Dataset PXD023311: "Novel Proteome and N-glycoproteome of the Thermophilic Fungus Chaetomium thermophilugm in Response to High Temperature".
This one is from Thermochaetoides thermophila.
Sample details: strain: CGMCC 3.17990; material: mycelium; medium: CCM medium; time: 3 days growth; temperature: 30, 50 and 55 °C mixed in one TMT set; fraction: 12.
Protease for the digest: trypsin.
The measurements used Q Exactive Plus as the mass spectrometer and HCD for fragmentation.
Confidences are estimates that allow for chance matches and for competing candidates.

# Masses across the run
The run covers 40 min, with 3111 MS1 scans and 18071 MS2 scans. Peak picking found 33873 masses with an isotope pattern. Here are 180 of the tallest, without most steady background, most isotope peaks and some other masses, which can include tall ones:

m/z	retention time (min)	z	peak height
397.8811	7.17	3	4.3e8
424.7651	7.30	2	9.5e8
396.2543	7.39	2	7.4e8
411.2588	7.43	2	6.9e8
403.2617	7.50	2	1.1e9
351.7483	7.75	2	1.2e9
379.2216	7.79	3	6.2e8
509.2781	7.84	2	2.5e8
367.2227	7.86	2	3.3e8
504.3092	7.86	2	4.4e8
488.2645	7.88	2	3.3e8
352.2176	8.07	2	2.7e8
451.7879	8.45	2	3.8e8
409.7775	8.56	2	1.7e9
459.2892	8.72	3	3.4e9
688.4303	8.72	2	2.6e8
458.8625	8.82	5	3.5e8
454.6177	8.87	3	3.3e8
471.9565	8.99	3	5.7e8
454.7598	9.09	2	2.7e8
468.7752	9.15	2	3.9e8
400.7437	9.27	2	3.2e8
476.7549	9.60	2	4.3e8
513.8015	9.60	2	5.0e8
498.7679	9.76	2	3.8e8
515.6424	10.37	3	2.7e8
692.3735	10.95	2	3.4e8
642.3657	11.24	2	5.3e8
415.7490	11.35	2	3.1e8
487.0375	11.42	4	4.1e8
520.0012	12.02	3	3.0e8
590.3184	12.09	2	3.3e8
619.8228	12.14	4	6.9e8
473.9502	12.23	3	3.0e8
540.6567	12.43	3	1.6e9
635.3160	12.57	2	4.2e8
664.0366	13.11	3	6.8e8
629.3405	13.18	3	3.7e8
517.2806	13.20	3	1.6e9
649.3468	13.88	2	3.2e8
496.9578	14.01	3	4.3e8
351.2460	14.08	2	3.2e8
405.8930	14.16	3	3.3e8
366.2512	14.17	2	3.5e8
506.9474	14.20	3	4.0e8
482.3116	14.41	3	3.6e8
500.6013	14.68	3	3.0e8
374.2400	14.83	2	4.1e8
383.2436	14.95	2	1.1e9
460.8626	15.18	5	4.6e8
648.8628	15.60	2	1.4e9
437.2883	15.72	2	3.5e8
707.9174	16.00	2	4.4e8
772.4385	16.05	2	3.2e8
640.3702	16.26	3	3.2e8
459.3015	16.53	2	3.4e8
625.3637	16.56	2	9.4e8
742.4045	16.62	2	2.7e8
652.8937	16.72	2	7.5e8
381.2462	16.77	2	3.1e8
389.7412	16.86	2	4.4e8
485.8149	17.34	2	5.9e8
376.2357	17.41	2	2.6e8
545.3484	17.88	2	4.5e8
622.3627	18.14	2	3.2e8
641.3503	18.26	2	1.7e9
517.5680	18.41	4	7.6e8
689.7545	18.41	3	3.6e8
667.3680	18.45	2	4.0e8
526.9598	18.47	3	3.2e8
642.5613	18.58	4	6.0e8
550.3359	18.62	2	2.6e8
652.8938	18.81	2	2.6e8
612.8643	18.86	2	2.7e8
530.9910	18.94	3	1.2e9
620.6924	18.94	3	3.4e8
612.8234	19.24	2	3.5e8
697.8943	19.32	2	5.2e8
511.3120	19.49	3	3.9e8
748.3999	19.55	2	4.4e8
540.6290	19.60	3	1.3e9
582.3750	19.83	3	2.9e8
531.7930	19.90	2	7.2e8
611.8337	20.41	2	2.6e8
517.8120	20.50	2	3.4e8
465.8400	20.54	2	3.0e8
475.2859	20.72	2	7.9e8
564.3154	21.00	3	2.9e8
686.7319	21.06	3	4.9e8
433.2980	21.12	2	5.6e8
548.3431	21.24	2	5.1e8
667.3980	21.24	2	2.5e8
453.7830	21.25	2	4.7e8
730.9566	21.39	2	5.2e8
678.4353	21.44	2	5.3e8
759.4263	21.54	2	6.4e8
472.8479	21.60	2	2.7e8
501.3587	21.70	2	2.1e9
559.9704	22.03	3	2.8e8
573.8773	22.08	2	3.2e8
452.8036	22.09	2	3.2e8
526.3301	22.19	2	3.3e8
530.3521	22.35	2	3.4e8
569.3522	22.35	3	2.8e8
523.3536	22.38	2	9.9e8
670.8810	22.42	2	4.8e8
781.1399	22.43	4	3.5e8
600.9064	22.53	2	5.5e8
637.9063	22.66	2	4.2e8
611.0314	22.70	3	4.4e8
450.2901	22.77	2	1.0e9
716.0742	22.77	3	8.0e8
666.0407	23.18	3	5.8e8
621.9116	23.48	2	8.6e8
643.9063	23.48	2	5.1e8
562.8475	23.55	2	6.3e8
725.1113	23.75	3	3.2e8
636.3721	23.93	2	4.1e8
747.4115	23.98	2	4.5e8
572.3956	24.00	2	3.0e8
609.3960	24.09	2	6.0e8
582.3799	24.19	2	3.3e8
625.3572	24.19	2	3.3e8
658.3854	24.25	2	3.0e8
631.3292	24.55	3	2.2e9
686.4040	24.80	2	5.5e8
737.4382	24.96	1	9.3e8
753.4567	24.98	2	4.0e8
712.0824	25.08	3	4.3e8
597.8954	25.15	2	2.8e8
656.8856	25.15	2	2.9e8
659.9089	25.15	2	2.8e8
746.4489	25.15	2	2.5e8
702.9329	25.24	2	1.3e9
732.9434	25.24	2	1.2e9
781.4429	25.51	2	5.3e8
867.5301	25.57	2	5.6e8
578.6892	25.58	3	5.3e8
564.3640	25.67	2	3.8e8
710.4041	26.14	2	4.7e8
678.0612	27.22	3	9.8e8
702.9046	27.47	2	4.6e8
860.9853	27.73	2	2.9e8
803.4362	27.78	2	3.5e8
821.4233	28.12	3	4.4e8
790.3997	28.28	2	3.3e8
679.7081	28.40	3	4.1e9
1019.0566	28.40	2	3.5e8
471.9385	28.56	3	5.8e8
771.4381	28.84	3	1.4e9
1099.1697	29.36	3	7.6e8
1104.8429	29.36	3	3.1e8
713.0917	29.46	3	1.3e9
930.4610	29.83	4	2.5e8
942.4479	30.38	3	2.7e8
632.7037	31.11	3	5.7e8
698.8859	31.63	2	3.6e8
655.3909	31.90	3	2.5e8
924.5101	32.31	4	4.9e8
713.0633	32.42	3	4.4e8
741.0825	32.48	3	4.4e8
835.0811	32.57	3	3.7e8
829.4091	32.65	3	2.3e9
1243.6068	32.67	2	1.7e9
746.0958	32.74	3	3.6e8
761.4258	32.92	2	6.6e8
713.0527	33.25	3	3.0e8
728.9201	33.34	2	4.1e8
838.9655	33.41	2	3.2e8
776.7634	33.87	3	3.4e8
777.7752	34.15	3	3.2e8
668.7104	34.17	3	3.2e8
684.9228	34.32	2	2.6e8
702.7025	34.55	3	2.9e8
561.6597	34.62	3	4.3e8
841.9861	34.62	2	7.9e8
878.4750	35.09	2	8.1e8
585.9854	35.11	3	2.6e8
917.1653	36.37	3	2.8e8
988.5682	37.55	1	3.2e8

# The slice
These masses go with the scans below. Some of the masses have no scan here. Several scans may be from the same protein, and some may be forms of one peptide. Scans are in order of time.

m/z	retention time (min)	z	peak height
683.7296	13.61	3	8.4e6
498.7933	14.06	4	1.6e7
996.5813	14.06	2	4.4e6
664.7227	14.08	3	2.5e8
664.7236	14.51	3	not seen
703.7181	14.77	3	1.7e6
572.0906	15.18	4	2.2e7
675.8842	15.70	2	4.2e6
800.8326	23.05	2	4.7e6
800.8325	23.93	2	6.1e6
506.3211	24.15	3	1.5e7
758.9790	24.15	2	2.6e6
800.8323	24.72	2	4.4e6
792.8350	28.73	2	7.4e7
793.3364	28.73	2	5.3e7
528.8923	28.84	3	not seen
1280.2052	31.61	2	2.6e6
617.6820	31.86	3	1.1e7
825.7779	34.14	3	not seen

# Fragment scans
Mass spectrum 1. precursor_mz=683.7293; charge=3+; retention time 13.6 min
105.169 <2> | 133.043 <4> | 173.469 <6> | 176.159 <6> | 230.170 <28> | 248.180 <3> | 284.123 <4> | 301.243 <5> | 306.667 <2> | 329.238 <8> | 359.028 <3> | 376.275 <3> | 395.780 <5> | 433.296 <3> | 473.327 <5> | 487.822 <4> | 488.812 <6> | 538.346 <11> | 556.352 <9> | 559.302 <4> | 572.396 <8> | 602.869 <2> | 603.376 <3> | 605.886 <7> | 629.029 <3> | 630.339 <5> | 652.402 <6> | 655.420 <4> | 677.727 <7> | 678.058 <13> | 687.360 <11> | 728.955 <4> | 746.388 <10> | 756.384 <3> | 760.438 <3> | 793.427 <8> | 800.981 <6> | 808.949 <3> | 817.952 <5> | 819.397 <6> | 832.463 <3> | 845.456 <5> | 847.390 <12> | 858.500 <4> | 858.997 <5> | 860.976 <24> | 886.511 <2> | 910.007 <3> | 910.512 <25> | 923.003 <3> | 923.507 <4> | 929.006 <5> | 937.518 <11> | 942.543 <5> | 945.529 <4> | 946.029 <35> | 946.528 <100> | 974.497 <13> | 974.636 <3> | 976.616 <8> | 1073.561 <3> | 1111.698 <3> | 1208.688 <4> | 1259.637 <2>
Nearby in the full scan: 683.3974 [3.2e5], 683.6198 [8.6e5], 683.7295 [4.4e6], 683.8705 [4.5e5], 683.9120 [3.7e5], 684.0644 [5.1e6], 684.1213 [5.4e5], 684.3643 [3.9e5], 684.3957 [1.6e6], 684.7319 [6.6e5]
Assignments:
| m/z | ion |
|---|---|
| 230.170 | cleaved tag |
| 301.243 | a1 |
| 329.238 | b1 |
| 376.275 | y1 |
| 488.812 | y4++ |
| 538.346 | y5++ |
| 602.869 | y6++ |
| 603.376 | y6++ iso1 |
| 652.402 | y7++ |
| 677.727 | p-H2O+++ |
| 678.058 | p-NH3+++ |
| 746.388 | b6 |
| 760.438 | y9++ |
| 832.463 | y11++ |
| 845.456 | b7 |
| 860.976 | y12++ |
| 974.497 | b8 |
| 976.616 | y4 |
| 1073.561 | b9 |
Candidate peptides:
- [TMT6plex]-VGGSSEVEVGE[Carbamidomethyl]K[TMT6plex]K[TMT6plex] 0.75
- something unlisted 0.25
From: Mitochondrial heat shock protein 60-like protein (CTHT_0006080, G0RYB3, Chaetomium thermophilum), if the peptide is right

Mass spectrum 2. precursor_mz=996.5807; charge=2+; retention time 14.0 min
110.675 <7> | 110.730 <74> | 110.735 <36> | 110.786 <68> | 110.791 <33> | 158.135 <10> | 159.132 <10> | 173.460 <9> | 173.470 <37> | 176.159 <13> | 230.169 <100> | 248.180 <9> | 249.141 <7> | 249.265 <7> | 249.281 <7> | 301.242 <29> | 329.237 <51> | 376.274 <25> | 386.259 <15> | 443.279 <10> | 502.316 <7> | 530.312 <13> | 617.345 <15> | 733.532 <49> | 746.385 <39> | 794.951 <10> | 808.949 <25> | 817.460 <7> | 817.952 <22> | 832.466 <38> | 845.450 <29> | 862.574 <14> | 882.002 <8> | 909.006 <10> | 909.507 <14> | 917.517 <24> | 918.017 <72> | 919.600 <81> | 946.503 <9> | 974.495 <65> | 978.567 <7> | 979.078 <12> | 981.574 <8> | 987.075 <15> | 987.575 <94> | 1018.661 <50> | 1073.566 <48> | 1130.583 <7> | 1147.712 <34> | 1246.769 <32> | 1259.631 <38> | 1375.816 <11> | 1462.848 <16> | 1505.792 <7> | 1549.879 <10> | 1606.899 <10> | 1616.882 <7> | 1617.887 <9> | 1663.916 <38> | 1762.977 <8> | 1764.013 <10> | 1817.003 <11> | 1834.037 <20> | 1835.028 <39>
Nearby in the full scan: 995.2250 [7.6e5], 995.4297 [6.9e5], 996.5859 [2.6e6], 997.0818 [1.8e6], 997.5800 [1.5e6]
Assignments:
| m/z | ion |
|---|---|
| 230.169 | cleaved tag |
| 301.242 | a1 |
| 329.237 | b1 |
| 376.274 | y1 |
| 386.259 | b2 |
| 443.279 | b3 |
| 502.316 | a4 |
| 530.312 | b4 |
| 617.345 | b5 |
| 733.532 | y2 |
| 746.385 | b6 |
| 794.951 | y11-H2O++ |
| 808.949 | b12++ |
| 817.460 | a7 |
| 832.466 | y12++ |
| 845.450 | b7 |
| 862.574 | y3 |
| 919.600 | y4 |
| 946.503 | a8 |
| 974.495 | b8 |
| 987.575 | p-H2O++ |
| 1018.661 | y5 |
| 1073.566 | b9 |
| 1130.583 | b10 |
| 1147.712 | y6 |
| 1246.769 | y7 |
| 1259.631 | b11 |
| 1375.816 | y8 |
| 1462.848 | y9 |
| 1549.879 | y10 |
| 1606.899 | y11 |
| 1616.882 | b12 |
| 1617.887 | b12 iso1 |
| 1663.916 | y12 |
Candidate peptides:
- [TMT6plex]-VGGSSEVEVGEK[TMT6plex]K[TMT6plex] 0.99
From: Mitochondrial heat shock protein 60-like protein (CTHT_0006080, G0RYB3, Chaetomium thermophilum)

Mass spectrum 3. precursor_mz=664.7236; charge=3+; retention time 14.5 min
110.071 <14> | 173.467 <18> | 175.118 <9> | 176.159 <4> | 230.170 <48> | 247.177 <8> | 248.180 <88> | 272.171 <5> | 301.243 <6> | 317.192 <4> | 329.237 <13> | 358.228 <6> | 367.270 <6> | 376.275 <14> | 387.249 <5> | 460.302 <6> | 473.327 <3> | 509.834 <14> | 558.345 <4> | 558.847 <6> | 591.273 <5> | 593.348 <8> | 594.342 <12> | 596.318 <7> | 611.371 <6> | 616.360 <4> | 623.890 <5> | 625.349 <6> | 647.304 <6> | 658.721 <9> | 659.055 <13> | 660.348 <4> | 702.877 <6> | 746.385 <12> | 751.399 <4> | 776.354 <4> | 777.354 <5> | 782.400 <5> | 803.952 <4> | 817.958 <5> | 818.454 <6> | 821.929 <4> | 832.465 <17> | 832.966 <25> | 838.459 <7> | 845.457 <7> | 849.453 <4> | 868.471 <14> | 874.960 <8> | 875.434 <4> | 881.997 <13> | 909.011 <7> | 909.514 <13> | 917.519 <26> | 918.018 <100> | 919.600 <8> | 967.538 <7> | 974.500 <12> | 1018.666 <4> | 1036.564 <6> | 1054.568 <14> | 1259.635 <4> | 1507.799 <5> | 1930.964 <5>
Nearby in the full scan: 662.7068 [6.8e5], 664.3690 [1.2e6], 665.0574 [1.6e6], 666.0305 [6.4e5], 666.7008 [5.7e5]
The same neutral mass as scan 2, in a different charge state and at about the same time. Recurring here: that scan's b6, b7, b8, b11, y1, y4, y5 and y12++.
Assignments:
| m/z | ion |
|---|---|
| 230.170 | cleaved tag |
| 301.243 | a1 |
| 329.237 | b1 |
| 367.270 | y2++ |
| 376.275 | y1 |
| 460.302 | y4++ |
| 509.834 | y5++ |
| 623.890 | y7++ |
| 658.721 | p-H2O+++ |
| 659.055 | p-NH3+++ |
| 746.385 | b6 |
| 803.952 | y11++ |
| 832.465 | y12++ |
| 832.966 | y12++ iso1 |
| 845.457 | b7 |
| 919.600 | y4 |
| 974.500 | b8 |
| 1018.666 | y5 |
| 1259.635 | b11 |
Candidate peptides:
- [TMT6plex]-VGGSSEVEVGEK[TMT6plex]K[TMT6plex] 0.99
From: Mitochondrial heat shock protein 60-like protein (CTHT_0006080, G0RYB3, Chaetomium thermophilum)

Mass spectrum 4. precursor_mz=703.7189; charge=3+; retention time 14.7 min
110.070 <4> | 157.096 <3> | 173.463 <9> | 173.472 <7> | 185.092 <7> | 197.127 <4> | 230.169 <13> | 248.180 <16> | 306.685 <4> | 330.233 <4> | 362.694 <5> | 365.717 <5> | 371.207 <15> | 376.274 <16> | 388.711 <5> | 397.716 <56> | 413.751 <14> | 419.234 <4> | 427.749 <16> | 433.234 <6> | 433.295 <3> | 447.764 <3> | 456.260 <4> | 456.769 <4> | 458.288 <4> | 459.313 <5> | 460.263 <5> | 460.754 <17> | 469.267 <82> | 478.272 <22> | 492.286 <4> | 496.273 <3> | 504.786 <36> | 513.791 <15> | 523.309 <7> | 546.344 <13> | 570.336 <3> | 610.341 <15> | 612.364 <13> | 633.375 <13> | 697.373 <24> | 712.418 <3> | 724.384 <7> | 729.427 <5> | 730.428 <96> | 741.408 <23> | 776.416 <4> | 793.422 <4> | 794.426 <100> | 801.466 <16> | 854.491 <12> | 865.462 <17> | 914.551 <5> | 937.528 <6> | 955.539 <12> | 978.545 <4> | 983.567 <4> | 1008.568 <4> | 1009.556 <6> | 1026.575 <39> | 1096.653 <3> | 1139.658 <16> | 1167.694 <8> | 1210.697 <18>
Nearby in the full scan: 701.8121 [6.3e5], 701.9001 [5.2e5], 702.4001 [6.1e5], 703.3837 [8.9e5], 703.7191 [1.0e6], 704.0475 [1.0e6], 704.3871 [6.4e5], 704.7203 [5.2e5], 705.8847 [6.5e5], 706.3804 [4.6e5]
Assignments: none
Candidate peptides: no peptide assigned

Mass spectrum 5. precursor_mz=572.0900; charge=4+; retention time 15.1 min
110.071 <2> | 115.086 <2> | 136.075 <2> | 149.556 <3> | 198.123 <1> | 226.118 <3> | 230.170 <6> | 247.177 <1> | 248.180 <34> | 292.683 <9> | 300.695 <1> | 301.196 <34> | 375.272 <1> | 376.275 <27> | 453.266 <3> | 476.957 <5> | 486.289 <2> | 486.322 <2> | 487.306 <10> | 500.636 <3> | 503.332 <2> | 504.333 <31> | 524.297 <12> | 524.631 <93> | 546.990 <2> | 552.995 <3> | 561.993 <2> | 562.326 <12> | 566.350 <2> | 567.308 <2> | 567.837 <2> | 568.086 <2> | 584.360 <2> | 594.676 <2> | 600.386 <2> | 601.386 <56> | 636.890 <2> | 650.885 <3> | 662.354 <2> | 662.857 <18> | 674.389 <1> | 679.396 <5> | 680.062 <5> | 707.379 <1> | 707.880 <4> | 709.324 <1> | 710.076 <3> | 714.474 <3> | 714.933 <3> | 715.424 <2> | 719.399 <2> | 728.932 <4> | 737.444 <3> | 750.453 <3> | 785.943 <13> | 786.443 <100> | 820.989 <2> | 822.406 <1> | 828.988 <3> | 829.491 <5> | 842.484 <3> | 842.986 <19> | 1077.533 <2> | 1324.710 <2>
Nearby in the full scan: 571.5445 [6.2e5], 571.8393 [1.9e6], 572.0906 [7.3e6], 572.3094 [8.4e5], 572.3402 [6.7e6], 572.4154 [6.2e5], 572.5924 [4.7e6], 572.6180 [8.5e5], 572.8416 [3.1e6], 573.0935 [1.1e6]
Assignments: none
Candidate peptides: no peptide assigned

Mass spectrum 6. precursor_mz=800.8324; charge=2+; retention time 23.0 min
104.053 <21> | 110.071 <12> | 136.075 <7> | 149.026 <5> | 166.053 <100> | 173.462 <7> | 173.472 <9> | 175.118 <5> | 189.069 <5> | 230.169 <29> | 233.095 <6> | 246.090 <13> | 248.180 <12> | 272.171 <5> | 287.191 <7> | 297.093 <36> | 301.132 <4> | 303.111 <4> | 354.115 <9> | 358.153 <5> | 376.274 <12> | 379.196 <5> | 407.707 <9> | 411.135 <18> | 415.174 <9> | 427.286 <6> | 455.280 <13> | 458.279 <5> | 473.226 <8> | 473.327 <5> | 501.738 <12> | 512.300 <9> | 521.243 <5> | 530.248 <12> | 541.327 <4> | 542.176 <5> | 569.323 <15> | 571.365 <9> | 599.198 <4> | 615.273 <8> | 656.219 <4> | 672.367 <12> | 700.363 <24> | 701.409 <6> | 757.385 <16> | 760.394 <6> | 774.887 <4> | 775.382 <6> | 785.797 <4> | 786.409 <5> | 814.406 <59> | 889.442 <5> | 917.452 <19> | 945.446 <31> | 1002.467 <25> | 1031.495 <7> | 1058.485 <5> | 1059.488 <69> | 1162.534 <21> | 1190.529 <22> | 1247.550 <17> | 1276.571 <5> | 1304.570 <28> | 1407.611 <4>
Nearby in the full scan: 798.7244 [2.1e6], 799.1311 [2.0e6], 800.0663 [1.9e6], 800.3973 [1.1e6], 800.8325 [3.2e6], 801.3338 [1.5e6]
Assignments:
| m/z | ion |
|---|---|
| 104.053 | imm(M) |
| 166.053 | y1 |
| 189.069 | int GM |
| 230.169 | cleaved tag |
| 233.095 | y2-CH4SO |
| 246.090 | int GGM |
| 287.191 | b1 |
| 297.093 | y2 |
| 303.111 | int GGMG |
| 354.115 | y3 |
| 411.135 | y4 |
| 427.286 | a3 |
| 455.280 | b3 |
| 512.300 | b4 |
| 541.327 | a5 |
| 542.176 | y5 |
| 569.323 | b5 |
| 599.198 | y6 |
| 656.219 | y7 |
| 672.367 | a6 |
| 700.363 | b6 |
| 757.385 | b7 |
| 786.409 | a8 |
| 814.406 | b8 |
| 917.452 | a9 |
| 945.446 | b9 |
| 1002.467 | b10 |
| 1031.495 | a11 |
| 1059.488 | b11 |
| 1162.534 | a12 |
| 1190.529 | b12 |
| 1247.550 | b13 |
| 1276.571 | a14 |
| 1304.570 | b14 |
Candidate peptides:
- [TMT6plex]-GPAGGMGGMGGMGGMM[Oxidation] 0.98
From: Mitochondrial heat shock protein 60-like protein (CTHT_0006080, G0RYB3, Chaetomium thermophilum)

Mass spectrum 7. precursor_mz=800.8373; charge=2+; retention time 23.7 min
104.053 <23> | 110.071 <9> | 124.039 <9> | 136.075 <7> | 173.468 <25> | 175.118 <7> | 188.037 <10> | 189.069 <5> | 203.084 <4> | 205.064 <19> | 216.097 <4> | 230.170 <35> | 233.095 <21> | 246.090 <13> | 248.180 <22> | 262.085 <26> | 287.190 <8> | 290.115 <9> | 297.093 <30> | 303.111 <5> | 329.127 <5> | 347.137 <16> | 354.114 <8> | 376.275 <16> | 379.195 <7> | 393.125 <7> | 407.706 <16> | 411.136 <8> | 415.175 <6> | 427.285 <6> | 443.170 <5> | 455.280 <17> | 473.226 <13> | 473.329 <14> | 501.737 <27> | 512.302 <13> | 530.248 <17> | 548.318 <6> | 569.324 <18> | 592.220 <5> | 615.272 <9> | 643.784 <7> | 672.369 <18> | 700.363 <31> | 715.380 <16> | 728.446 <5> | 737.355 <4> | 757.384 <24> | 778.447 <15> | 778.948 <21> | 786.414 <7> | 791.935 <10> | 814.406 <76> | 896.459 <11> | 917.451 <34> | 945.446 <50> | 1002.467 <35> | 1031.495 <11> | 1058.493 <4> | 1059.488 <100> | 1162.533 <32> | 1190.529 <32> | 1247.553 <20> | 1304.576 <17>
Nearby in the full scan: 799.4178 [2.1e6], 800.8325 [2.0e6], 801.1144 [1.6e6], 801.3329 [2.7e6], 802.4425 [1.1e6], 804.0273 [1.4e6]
The same precursor as scan 6. A modification may sit on another residue here, which would move the fragments between the two sites. Shared peaks include scan 6's b10, b11, b12, b13, b14, y2, y3 and y4.
Assignments:
| m/z | ion |
|---|---|
| 104.053 | imm(M) |
| 189.069 | int GM |
| 205.064 | int GM[Oxidation] |
| 230.170 | cleaved tag |
| 233.095 | y2-CH4SO |
| 246.090 | int GGM |
| 262.085 | int GGM[Oxidation] |
| 287.190 | b1 |
| 290.115 | y3-CH4SO |
| 297.093 | y2 |
| 303.111 | int GGMG |
| 347.137 | y4-CH4SO |
| 354.114 | y3 |
| 393.125 | y4-H2O |
| 411.136 | y4 |
| 427.285 | a3 |
| 455.280 | b3 |
| 512.302 | b4 |
| 569.324 | b5 |
| 592.220 | y7-CH4SO |
| 672.369 | a6 |
| 700.363 | b6 |
| 757.384 | b7 |
| 786.414 | a8 |
| 814.406 | b8 |
| 917.451 | a9 |
| 945.446 | b9 |
| 1002.467 | b10 |
| 1031.495 | a11 |
| 1059.488 | b11 |
| 1162.533 | a12 |
| 1190.529 | b12 |
| 1247.553 | b13 |
| 1304.576 | b14 |
Candidate peptides:
- [TMT6plex]-GPAGGMGGMGGMGGM[Oxidation]M 0.85
- something unlisted 0.15
From: Mitochondrial heat shock protein 60-like protein (CTHT_0006080, G0RYB3, Chaetomium thermophilum)

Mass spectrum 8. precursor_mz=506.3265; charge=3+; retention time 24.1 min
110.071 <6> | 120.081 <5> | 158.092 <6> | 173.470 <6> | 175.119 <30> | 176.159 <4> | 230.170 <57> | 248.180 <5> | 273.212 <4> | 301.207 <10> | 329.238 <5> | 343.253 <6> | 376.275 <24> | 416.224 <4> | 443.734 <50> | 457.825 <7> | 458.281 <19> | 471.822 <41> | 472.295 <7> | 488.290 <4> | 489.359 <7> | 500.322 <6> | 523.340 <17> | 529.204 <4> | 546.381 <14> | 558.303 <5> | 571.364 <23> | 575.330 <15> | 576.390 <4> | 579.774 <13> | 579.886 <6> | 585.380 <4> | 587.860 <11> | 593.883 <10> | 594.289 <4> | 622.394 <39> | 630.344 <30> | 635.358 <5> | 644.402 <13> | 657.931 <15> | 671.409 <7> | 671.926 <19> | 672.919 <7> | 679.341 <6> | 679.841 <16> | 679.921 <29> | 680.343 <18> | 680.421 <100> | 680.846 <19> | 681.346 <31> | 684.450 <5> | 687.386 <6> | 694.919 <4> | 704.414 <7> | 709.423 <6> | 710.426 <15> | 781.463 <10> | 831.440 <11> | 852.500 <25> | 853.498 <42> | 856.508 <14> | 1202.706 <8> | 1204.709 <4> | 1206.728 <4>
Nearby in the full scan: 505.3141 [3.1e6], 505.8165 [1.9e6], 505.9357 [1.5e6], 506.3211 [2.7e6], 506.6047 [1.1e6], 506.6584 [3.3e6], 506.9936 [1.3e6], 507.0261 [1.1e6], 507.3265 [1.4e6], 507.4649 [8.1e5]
Assignments:
| m/z | ion |
|---|---|
| 120.081 | imm(F) |
| 158.092 | y1-NH3 |
| 175.119 | y1 |
| 230.170 | cleaved tag |
| 343.253 | b1 |
| 458.281 | y6-NH3++ |
| 471.822 | b4++ |
| 472.295 | b2 |
| 500.322 | p-H2O+++ |
| 523.340 | y7++ |
| 558.303 | y5-NH3 |
| 575.330 | y5 |
| 585.380 | b3 |
| 587.860 | y8++ |
| 593.883 | b6++ |
| 622.394 | b7++ |
| 671.926 | b8++ |
Candidate peptides:
- [TMT6plex]-LELK[TMT6plex]PFGVR 0.99
From: Acylglycerone-phosphate reductase-like protein (CTHT_0037250, G0S7W7, Chaetomium thermophilum)

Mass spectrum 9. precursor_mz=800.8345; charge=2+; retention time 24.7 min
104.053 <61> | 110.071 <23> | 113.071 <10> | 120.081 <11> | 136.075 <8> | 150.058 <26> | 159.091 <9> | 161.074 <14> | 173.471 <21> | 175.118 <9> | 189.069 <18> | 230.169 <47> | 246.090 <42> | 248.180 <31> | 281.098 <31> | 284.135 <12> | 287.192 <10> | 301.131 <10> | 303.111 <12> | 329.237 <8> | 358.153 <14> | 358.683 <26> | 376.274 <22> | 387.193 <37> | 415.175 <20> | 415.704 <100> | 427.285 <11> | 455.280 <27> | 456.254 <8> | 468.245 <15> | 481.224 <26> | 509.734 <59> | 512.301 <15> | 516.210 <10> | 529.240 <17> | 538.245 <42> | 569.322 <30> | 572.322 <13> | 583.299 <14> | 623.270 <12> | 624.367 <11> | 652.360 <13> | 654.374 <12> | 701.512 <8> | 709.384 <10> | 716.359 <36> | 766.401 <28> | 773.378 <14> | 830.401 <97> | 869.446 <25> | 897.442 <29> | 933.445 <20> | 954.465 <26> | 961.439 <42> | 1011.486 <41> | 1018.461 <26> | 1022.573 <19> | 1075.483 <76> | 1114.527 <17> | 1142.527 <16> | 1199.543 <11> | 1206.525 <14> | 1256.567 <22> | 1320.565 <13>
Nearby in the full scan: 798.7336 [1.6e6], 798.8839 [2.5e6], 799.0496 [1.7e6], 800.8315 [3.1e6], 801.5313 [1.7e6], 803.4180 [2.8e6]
The same precursor as scan 6, but 2 min later. A modification may sit on another residue here, which would move the fragments between the two sites. Recurring here: that scan's b1, b3, b4 and b5.
Assignments:
| m/z | ion |
|---|---|
| 104.053 | imm(M) |
| 150.058 | y1 |
| 230.169 | cleaved tag |
| 246.090 | int GGM |
| 281.098 | y2 |
| 287.192 | b1 |
| 303.111 | int GGMG |
| 427.285 | a3 |
| 455.280 | b3 |
| 512.301 | b4 |
| 569.322 | b5 |
| 652.360 | b6-CH4SO |
| 709.384 | b7-CH4SO |
| 716.359 | b6 |
| 766.401 | b8-CH4SO |
| 773.378 | b7 |
| 830.401 | b8 |
| 897.442 | b9-CH4SO |
| 933.445 | a9 |
| 954.465 | b10-CH4SO |
| 961.439 | b9 |
| 1011.486 | b11-CH4SO |
| 1018.461 | b10 |
| 1075.483 | b11 |
| 1142.527 | b12-CH4SO |
| 1199.543 | b13-CH4SO |
| 1206.525 | b12 |
| 1256.567 | b14-CH4SO |
| 1320.565 | b14 |
Candidate peptides:
- [TMT6plex]-GPAGGM[Oxidation]GGMGGMGGMM 0.99
From: Mitochondrial heat shock protein 60-like protein (CTHT_0006080, G0RYB3, Chaetomium thermophilum)

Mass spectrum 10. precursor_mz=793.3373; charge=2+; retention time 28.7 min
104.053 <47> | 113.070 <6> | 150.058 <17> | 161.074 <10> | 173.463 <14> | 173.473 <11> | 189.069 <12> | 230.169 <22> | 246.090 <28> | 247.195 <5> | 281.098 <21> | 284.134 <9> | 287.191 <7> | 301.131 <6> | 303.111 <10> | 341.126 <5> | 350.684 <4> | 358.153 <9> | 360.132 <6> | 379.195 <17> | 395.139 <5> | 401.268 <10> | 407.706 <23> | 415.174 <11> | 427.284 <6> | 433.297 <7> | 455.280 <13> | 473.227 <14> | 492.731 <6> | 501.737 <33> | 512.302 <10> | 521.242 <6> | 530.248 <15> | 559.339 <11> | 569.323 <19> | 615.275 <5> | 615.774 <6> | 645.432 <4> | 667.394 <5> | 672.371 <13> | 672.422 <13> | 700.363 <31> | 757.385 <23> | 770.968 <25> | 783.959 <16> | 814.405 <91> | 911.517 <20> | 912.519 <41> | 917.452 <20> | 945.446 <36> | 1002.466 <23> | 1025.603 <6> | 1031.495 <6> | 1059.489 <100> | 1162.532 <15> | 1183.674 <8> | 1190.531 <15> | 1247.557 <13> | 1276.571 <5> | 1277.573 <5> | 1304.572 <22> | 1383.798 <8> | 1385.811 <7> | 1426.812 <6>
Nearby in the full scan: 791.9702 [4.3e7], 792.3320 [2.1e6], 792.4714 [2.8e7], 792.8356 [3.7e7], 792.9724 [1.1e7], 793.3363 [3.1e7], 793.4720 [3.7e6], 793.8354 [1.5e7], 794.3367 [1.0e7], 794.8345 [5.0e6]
Assignments:
| m/z | ion |
|---|---|
| 104.053 | imm(M) |
| 150.058 | y1 |
| 161.074 | int GM-CO |
| 189.069 | int GM |
| 230.169 | cleaved tag |
| 246.090 | int GGM |
| 281.098 | y2 |
| 287.191 | b1 |
| 303.111 | int GGMG |
| 395.139 | y4 |
| 427.284 | a3 |
| 455.280 | b3 |
| 512.302 | b4 |
| 569.323 | b5 |
| 672.371 | a6 |
| 700.363 | b6 |
| 757.385 | b7 |
| 814.405 | b8 |
| 917.452 | a9 |
| 945.446 | b9 |
| 1002.466 | b10 |
| 1031.495 | a11 |
| 1059.489 | b11 |
| 1162.532 | a12 |
| 1190.531 | b12 |
| 1247.557 | b13 |
| 1276.571 | a14 |
| 1277.573 | a14 iso1 |
| 1304.572 | b14 |
Candidate peptides:
- [TMT6plex]-GPAGGMGGMGGMGGMM selected as M+1 0.99
From: Mitochondrial heat shock protein 60-like protein (CTHT_0006080, G0RYB3, Chaetomium thermophilum)

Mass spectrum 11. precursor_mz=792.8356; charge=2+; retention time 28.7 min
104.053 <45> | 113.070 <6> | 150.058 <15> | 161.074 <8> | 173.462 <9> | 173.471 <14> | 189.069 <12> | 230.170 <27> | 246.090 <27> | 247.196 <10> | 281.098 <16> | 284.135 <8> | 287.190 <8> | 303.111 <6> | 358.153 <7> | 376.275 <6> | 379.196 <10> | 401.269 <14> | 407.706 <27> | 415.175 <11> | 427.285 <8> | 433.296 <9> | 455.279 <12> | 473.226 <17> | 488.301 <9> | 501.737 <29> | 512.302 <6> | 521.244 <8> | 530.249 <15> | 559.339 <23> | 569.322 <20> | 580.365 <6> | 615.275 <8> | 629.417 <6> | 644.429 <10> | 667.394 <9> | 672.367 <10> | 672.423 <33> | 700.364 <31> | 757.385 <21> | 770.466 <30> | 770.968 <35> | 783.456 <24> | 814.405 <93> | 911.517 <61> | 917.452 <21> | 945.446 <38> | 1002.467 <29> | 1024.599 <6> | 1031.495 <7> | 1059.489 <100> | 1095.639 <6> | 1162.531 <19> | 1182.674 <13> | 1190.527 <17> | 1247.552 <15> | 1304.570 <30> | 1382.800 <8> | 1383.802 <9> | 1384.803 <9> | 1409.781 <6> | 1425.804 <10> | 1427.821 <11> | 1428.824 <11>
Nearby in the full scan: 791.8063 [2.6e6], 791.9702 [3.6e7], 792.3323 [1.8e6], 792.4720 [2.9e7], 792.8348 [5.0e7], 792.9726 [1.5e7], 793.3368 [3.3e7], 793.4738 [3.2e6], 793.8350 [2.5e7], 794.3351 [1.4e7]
Compared with scan 6, the neutral mass is about 15.99 Da lighter. The peaks in common include that scan's b7, b8, b9, b10, b11, b12, b13 and b14. Shifted by that mass: scan 6's y1 to 150.058, y2 to 281.098.
Assignments:
| m/z | ion |
|---|---|
| 104.053 | imm(M) |
| 150.058 | y1 |
| 161.074 | int GM-CO |
| 189.069 | int GM |
| 230.170 | cleaved tag |
| 246.090 | int GGM |
| 281.098 | y2 |
| 287.190 | b1 |
| 303.111 | int GGMG |
| 427.285 | a3 |
| 455.279 | b3 |
| 512.302 | b4 |
| 569.322 | b5 |
| 672.367 | a6 |
| 700.364 | b6 |
| 757.385 | b7 |
| 814.405 | b8 |
| 917.452 | a9 |
| 945.446 | b9 |
| 1002.467 | b10 |
| 1031.495 | a11 |
| 1059.489 | b11 |
| 1162.531 | a12 |
| 1190.527 | b12 |
| 1247.552 | b13 |
| 1304.570 | b14 |
Candidate peptides:
- [TMT6plex]-GPAGGMGGMGGMGGMM 0.99
From: Mitochondrial heat shock protein 60-like protein (CTHT_0006080, G0RYB3, Chaetomium thermophilum)

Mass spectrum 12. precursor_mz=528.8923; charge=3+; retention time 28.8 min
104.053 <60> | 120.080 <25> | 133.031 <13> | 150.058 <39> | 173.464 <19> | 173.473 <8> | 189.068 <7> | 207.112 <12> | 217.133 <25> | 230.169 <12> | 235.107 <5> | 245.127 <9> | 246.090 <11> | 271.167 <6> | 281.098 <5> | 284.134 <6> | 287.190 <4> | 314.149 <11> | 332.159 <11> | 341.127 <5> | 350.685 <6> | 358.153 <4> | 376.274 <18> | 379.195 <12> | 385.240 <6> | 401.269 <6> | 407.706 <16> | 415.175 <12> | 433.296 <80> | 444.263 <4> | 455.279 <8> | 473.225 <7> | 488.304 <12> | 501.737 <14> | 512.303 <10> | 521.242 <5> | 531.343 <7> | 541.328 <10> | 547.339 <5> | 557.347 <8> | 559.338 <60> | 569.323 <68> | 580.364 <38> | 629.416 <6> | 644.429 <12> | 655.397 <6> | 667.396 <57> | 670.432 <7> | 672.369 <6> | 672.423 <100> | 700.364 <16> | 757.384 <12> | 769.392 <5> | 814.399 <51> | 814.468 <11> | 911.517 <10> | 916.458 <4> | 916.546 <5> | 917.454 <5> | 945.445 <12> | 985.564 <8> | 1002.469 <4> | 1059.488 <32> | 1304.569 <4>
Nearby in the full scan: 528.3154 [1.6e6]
The same neutral mass as scan 11, in a different charge state and at about the same time. Recurring here: that scan's b7, b8, b9, b10, b11, b14, y1 and y2.
Assignments:
| m/z | ion |
|---|---|
| 104.053 | imm(M) |
| 150.058 | y1 |
| 230.169 | cleaved tag |
| 246.090 | int GGM |
| 281.098 | y2 |
| 287.190 | b1 |
| 455.279 | b3 |
| 512.303 | b4 |
| 541.328 | a5 |
| 569.323 | b5 |
| 672.369 | a6 |
| 700.364 | b6 |
| 757.384 | b7 |
| 814.399 | b8 |
| 917.454 | a9 |
| 945.445 | b9 |
| 1002.469 | b10 |
| 1059.488 | b11 |
| 1304.569 | b14 |
Candidate peptides:
- [TMT6plex]-GPAGGMGGMGGMGGMM 0.99
From: Mitochondrial heat shock protein 60-like protein (CTHT_0006080, G0RYB3, Chaetomium thermophilum)

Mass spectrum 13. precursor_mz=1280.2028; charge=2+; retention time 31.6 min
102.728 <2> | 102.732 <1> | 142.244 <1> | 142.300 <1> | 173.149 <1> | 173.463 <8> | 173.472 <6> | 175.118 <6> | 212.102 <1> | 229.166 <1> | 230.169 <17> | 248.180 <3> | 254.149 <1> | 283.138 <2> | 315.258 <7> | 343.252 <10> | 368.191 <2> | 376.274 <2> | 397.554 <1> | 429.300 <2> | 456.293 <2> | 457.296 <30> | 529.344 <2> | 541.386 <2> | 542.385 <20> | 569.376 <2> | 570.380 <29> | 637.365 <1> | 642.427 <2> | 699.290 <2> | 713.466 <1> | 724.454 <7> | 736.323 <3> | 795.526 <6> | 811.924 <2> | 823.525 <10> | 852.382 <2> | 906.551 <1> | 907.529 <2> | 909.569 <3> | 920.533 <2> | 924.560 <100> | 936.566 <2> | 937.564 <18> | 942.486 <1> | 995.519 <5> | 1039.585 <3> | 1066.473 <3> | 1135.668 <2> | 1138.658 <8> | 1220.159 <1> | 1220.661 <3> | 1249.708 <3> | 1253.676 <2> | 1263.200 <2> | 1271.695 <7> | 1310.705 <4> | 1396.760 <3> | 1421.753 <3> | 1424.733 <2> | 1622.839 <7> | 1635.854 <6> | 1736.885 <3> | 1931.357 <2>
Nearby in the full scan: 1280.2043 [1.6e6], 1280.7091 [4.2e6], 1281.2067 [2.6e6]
Assignments:
| m/z | ion |
|---|---|
| 175.118 | y1 |
| 212.102 | int NP |
| 230.169 | cleaved tag |
| 254.149 | int PGV |
| 283.138 | int PNA |
| 315.258 | a1 |
| 343.252 | b1 |
| 368.191 | int PGVN |
| 429.300 | a2 |
| 457.296 | b2 |
| 529.344 | y4 |
| 542.385 | a3 |
| 570.380 | b3 |
| 637.365 | int PNAIQI |
| 642.427 | y5 |
| 713.466 | y6 |
| 724.454 | b5 |
| 795.526 | a6 |
| 811.924 | y15++ |
| 823.525 | b6 |
| 907.529 | y8-NH3 |
| 909.569 | a7 |
| 920.533 | b7-NH3 |
| 924.560 | y8 |
| 937.564 | b7 |
| 995.519 | y19++ |
| 1039.585 | y9 |
| 1135.668 | b9 |
| 1138.658 | y10 |
| 1249.708 | b10 |
| 1253.676 | y11 |
| 1271.695 | p-NH3++ |
| 1310.705 | y12 |
| 1421.753 | b12 |
| 1424.733 | y13 |
| 1622.839 | y15 |
| 1635.854 | b14 |
| 1736.885 | y16 |
Candidate peptides:
- [TMT6plex]-INLPGVNPTNGDVDPNAIQILR 0.99
From: Ubiquitin conjugating enzyme-like protein (CTHT_0041730, G0SAC0, Chaetomium thermophilum)

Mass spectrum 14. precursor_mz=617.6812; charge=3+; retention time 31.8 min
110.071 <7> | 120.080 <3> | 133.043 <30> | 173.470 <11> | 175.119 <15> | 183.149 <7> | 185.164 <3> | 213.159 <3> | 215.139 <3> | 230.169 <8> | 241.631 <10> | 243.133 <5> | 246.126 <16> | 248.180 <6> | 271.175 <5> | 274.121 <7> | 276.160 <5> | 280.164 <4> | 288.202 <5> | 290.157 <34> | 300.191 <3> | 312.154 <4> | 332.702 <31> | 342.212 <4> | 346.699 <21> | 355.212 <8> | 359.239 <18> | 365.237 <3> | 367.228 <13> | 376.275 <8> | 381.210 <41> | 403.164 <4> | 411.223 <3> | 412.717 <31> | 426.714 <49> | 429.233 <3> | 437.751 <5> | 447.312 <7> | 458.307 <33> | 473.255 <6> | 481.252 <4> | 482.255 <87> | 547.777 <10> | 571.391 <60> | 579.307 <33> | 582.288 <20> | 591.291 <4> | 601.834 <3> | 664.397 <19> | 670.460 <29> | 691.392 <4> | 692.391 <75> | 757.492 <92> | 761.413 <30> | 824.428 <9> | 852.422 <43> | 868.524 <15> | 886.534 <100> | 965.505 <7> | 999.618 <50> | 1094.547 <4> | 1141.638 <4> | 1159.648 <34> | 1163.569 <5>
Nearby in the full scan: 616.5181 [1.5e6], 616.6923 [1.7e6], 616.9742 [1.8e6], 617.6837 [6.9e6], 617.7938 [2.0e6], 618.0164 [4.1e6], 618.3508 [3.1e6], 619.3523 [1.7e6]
Assignments:
| m/z | ion |
|---|---|
| 110.071 | imm(H) |
| 133.043 | imm(C(cam)) |
| 175.119 | y1 |
| 185.164 | int VL-CO |
| 213.159 | int VL |
| 215.139 | int IE-CO |
| 230.169 | cleaved tag |
| 241.631 | b2++ |
| 243.133 | int IE |
| 246.126 | int LC[Carbamidomethyl]-CO |
| 271.175 | y2-NH3 |
| 274.121 | int LC[Carbamidomethyl] |
| 288.202 | y2 |
| 290.157 | b3++ |
| 300.191 | int SVL |
| 342.212 | y3-NH3 |
| 346.699 | b4++ |
| 359.239 | y3 |
| 367.228 | b1 |
| 403.164 | int C[Carbamidomethyl]IE |
| 426.714 | b5++ |
| 429.233 | int IESV |
| 458.307 | y4 |
| 482.255 | b2 |
| 547.777 | b7++ |
| 571.391 | y5 |
| 579.307 | b3 |
| 582.288 | b8-H2O++ |
| 591.291 | b8++ |
| 664.397 | a4 |
| 670.460 | y6 |
| 692.391 | b4 |
| 757.492 | y7 |
| 824.428 | a5 |
| 852.422 | b5 |
| 868.524 | y8-H2O |
| 886.534 | y8 |
| 965.505 | b6 |
| 999.618 | y9 |
| 1094.547 | b7 |
| 1141.638 | y10-H2O |
| 1159.648 | y10 |
| 1163.569 | b8-H2O |
Candidate peptides:
- [TMT6plex]-HDPLC[Carbamidomethyl]IESVLVAIR 0.99
From: Ubiquitin conjugating enzyme-like protein (CTHT_0041730, G0SAC0, Chaetomium thermophilum)

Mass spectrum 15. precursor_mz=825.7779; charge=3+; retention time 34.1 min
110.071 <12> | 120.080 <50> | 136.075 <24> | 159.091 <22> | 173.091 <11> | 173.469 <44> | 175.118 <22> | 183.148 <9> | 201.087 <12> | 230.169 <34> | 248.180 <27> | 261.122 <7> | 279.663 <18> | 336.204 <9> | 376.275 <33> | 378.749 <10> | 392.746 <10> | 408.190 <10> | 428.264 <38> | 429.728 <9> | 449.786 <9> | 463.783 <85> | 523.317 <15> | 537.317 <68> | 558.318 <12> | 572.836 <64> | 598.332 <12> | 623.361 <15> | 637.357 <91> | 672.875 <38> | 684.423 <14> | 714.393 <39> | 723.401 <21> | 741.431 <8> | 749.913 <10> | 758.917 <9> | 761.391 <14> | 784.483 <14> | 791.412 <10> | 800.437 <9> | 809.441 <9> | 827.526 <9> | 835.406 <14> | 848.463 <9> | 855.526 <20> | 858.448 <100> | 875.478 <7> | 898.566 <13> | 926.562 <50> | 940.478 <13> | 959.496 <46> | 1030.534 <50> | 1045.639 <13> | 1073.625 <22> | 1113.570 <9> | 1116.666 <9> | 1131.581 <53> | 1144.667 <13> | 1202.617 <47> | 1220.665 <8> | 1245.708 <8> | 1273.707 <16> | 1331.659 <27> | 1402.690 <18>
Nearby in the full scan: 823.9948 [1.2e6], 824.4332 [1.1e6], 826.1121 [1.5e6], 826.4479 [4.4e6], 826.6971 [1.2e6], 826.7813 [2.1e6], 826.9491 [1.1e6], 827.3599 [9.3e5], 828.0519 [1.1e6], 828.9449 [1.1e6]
Assignments:
| m/z | ion |
|---|---|
| 120.080 | imm(F) |
| 136.075 | imm(Y) |
| 173.091 | int AT |
| 175.118 | y1 |
| 201.087 | int AE |
| 230.169 | cleaved tag |
| 261.122 | int PY |
| 279.663 | b3++ |
| 336.204 | b4++ |
| 392.746 | b5++ |
| 408.190 | int PYF |
| 428.264 | b6++ |
| 429.728 | y6++ |
| 463.783 | b7++ |
| 537.317 | b8++ |
| 558.318 | b3 |
| 572.836 | b9++ |
| 598.332 | y4 |
| 637.357 | b10++ |
| 672.875 | b11++ |
| 714.393 | b12-H2O++ |
| 723.401 | b12++ |
| 749.913 | b13-H2O++ |
| 758.917 | b13++ |
| 761.391 | y5 |
| 784.483 | b5 |
| 800.437 | b14-H2O++ |
| 809.441 | b14++ |
| 827.526 | a6 |
| 855.526 | b6 |
| 858.448 | y6 |
| 898.566 | a7 |
| 926.562 | b7 |
| 959.496 | y7 |
| 1030.534 | y8 |
| 1045.639 | a8 |
| 1073.625 | b8 |
| 1113.570 | y9-H2O |
| 1116.666 | a9 |
| 1131.581 | y9 |
| 1144.667 | b9 |
| 1202.617 | y10 |
| 1245.708 | a10 |
| 1273.707 | b10 |
| 1331.659 | y11 |
| 1402.690 | y12 |
Candidate peptides:
- [TMT6plex]-RGDLIAAFAEATATPYFIYR 0.99
From: 4-hydroxy-3-methoxy-5-polyprenylbenzoate decarboxylase (COQ4, G0S1C7, Chaetomium thermophilum)

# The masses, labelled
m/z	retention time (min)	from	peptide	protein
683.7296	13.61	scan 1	[TMT6plex]-VGGSSEVEVGE[Carbamidomethyl]K[TMT6plex]K[TMT6plex] (uncertain)	Mitochondrial heat shock protein 60-like protein (G0RYB3), if the peptide is right
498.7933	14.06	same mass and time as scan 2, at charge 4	[TMT6plex]-VGGSSEVEVGEK[TMT6plex]K[TMT6plex]	Mitochondrial heat shock protein 60-like protein (G0RYB3)
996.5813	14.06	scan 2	[TMT6plex]-VGGSSEVEVGEK[TMT6plex]K[TMT6plex]	Mitochondrial heat shock protein 60-like protein (G0RYB3)
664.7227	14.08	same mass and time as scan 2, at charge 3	[TMT6plex]-VGGSSEVEVGEK[TMT6plex]K[TMT6plex]	Mitochondrial heat shock protein 60-like protein (G0RYB3)
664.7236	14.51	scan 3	[TMT6plex]-VGGSSEVEVGEK[TMT6plex]K[TMT6plex]	Mitochondrial heat shock protein 60-like protein (G0RYB3)
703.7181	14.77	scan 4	not assigned	-
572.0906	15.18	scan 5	not assigned	-
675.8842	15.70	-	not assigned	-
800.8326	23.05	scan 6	[TMT6plex]-GPAGGMGGMGGMGGMM[Oxidation]	Mitochondrial heat shock protein 60-like protein (G0RYB3)
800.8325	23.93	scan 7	[TMT6plex]-GPAGGMGGMGGMGGM[Oxidation]M	Mitochondrial heat shock protein 60-like protein (G0RYB3)
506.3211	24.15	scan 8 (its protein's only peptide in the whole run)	[TMT6plex]-LELK[TMT6plex]PFGVR	Acylglycerone-phosphate reductase-like protein (G0S7W7) (rests on one peptide)
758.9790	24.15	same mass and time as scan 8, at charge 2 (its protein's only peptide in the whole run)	[TMT6plex]-LELK[TMT6plex]PFGVR	Acylglycerone-phosphate reductase-like protein (G0S7W7) (rests on one peptide)
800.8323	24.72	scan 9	[TMT6plex]-GPAGGM[Oxidation]GGMGGMGGMM	Mitochondrial heat shock protein 60-like protein (G0RYB3)
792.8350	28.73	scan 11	[TMT6plex]-GPAGGMGGMGGMGGMM	Mitochondrial heat shock protein 60-like protein (G0RYB3)
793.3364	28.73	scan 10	[TMT6plex]-GPAGGMGGMGGMGGMM selected as M+1	Mitochondrial heat shock protein 60-like protein (G0RYB3)
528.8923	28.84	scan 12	[TMT6plex]-GPAGGMGGMGGMGGMM	Mitochondrial heat shock protein 60-like protein (G0RYB3)
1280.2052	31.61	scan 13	[TMT6plex]-INLPGVNPTNGDVDPNAIQILR	Ubiquitin conjugating enzyme-like protein (G0SAC0)
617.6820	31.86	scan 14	[TMT6plex]-HDPLC[Carbamidomethyl]IESVLVAIR	Ubiquitin conjugating enzyme-like protein (G0SAC0)
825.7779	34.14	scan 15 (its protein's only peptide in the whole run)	[TMT6plex]-RGDLIAAFAEATATPYFIYR	COQ4 (rests on one peptide)

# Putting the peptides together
- Scans 2, 3, 6, 7, 9, 10, 11 and 12: 2 peptides of Mitochondrial heat shock protein 60-like protein (CTHT_0006080, G0RYB3, Chaetomium thermophilum). These scans cover residues 408-420 and 560-575 of its 575 residues. Scan 1 may belong here too.
- Scans 13 and 14: 2 peptides of Ubiquitin conjugating enzyme-like protein (CTHT_0041730, G0SAC0, Chaetomium thermophilum). These scans cover residues 81-102 and 119-132 of its 558 residues.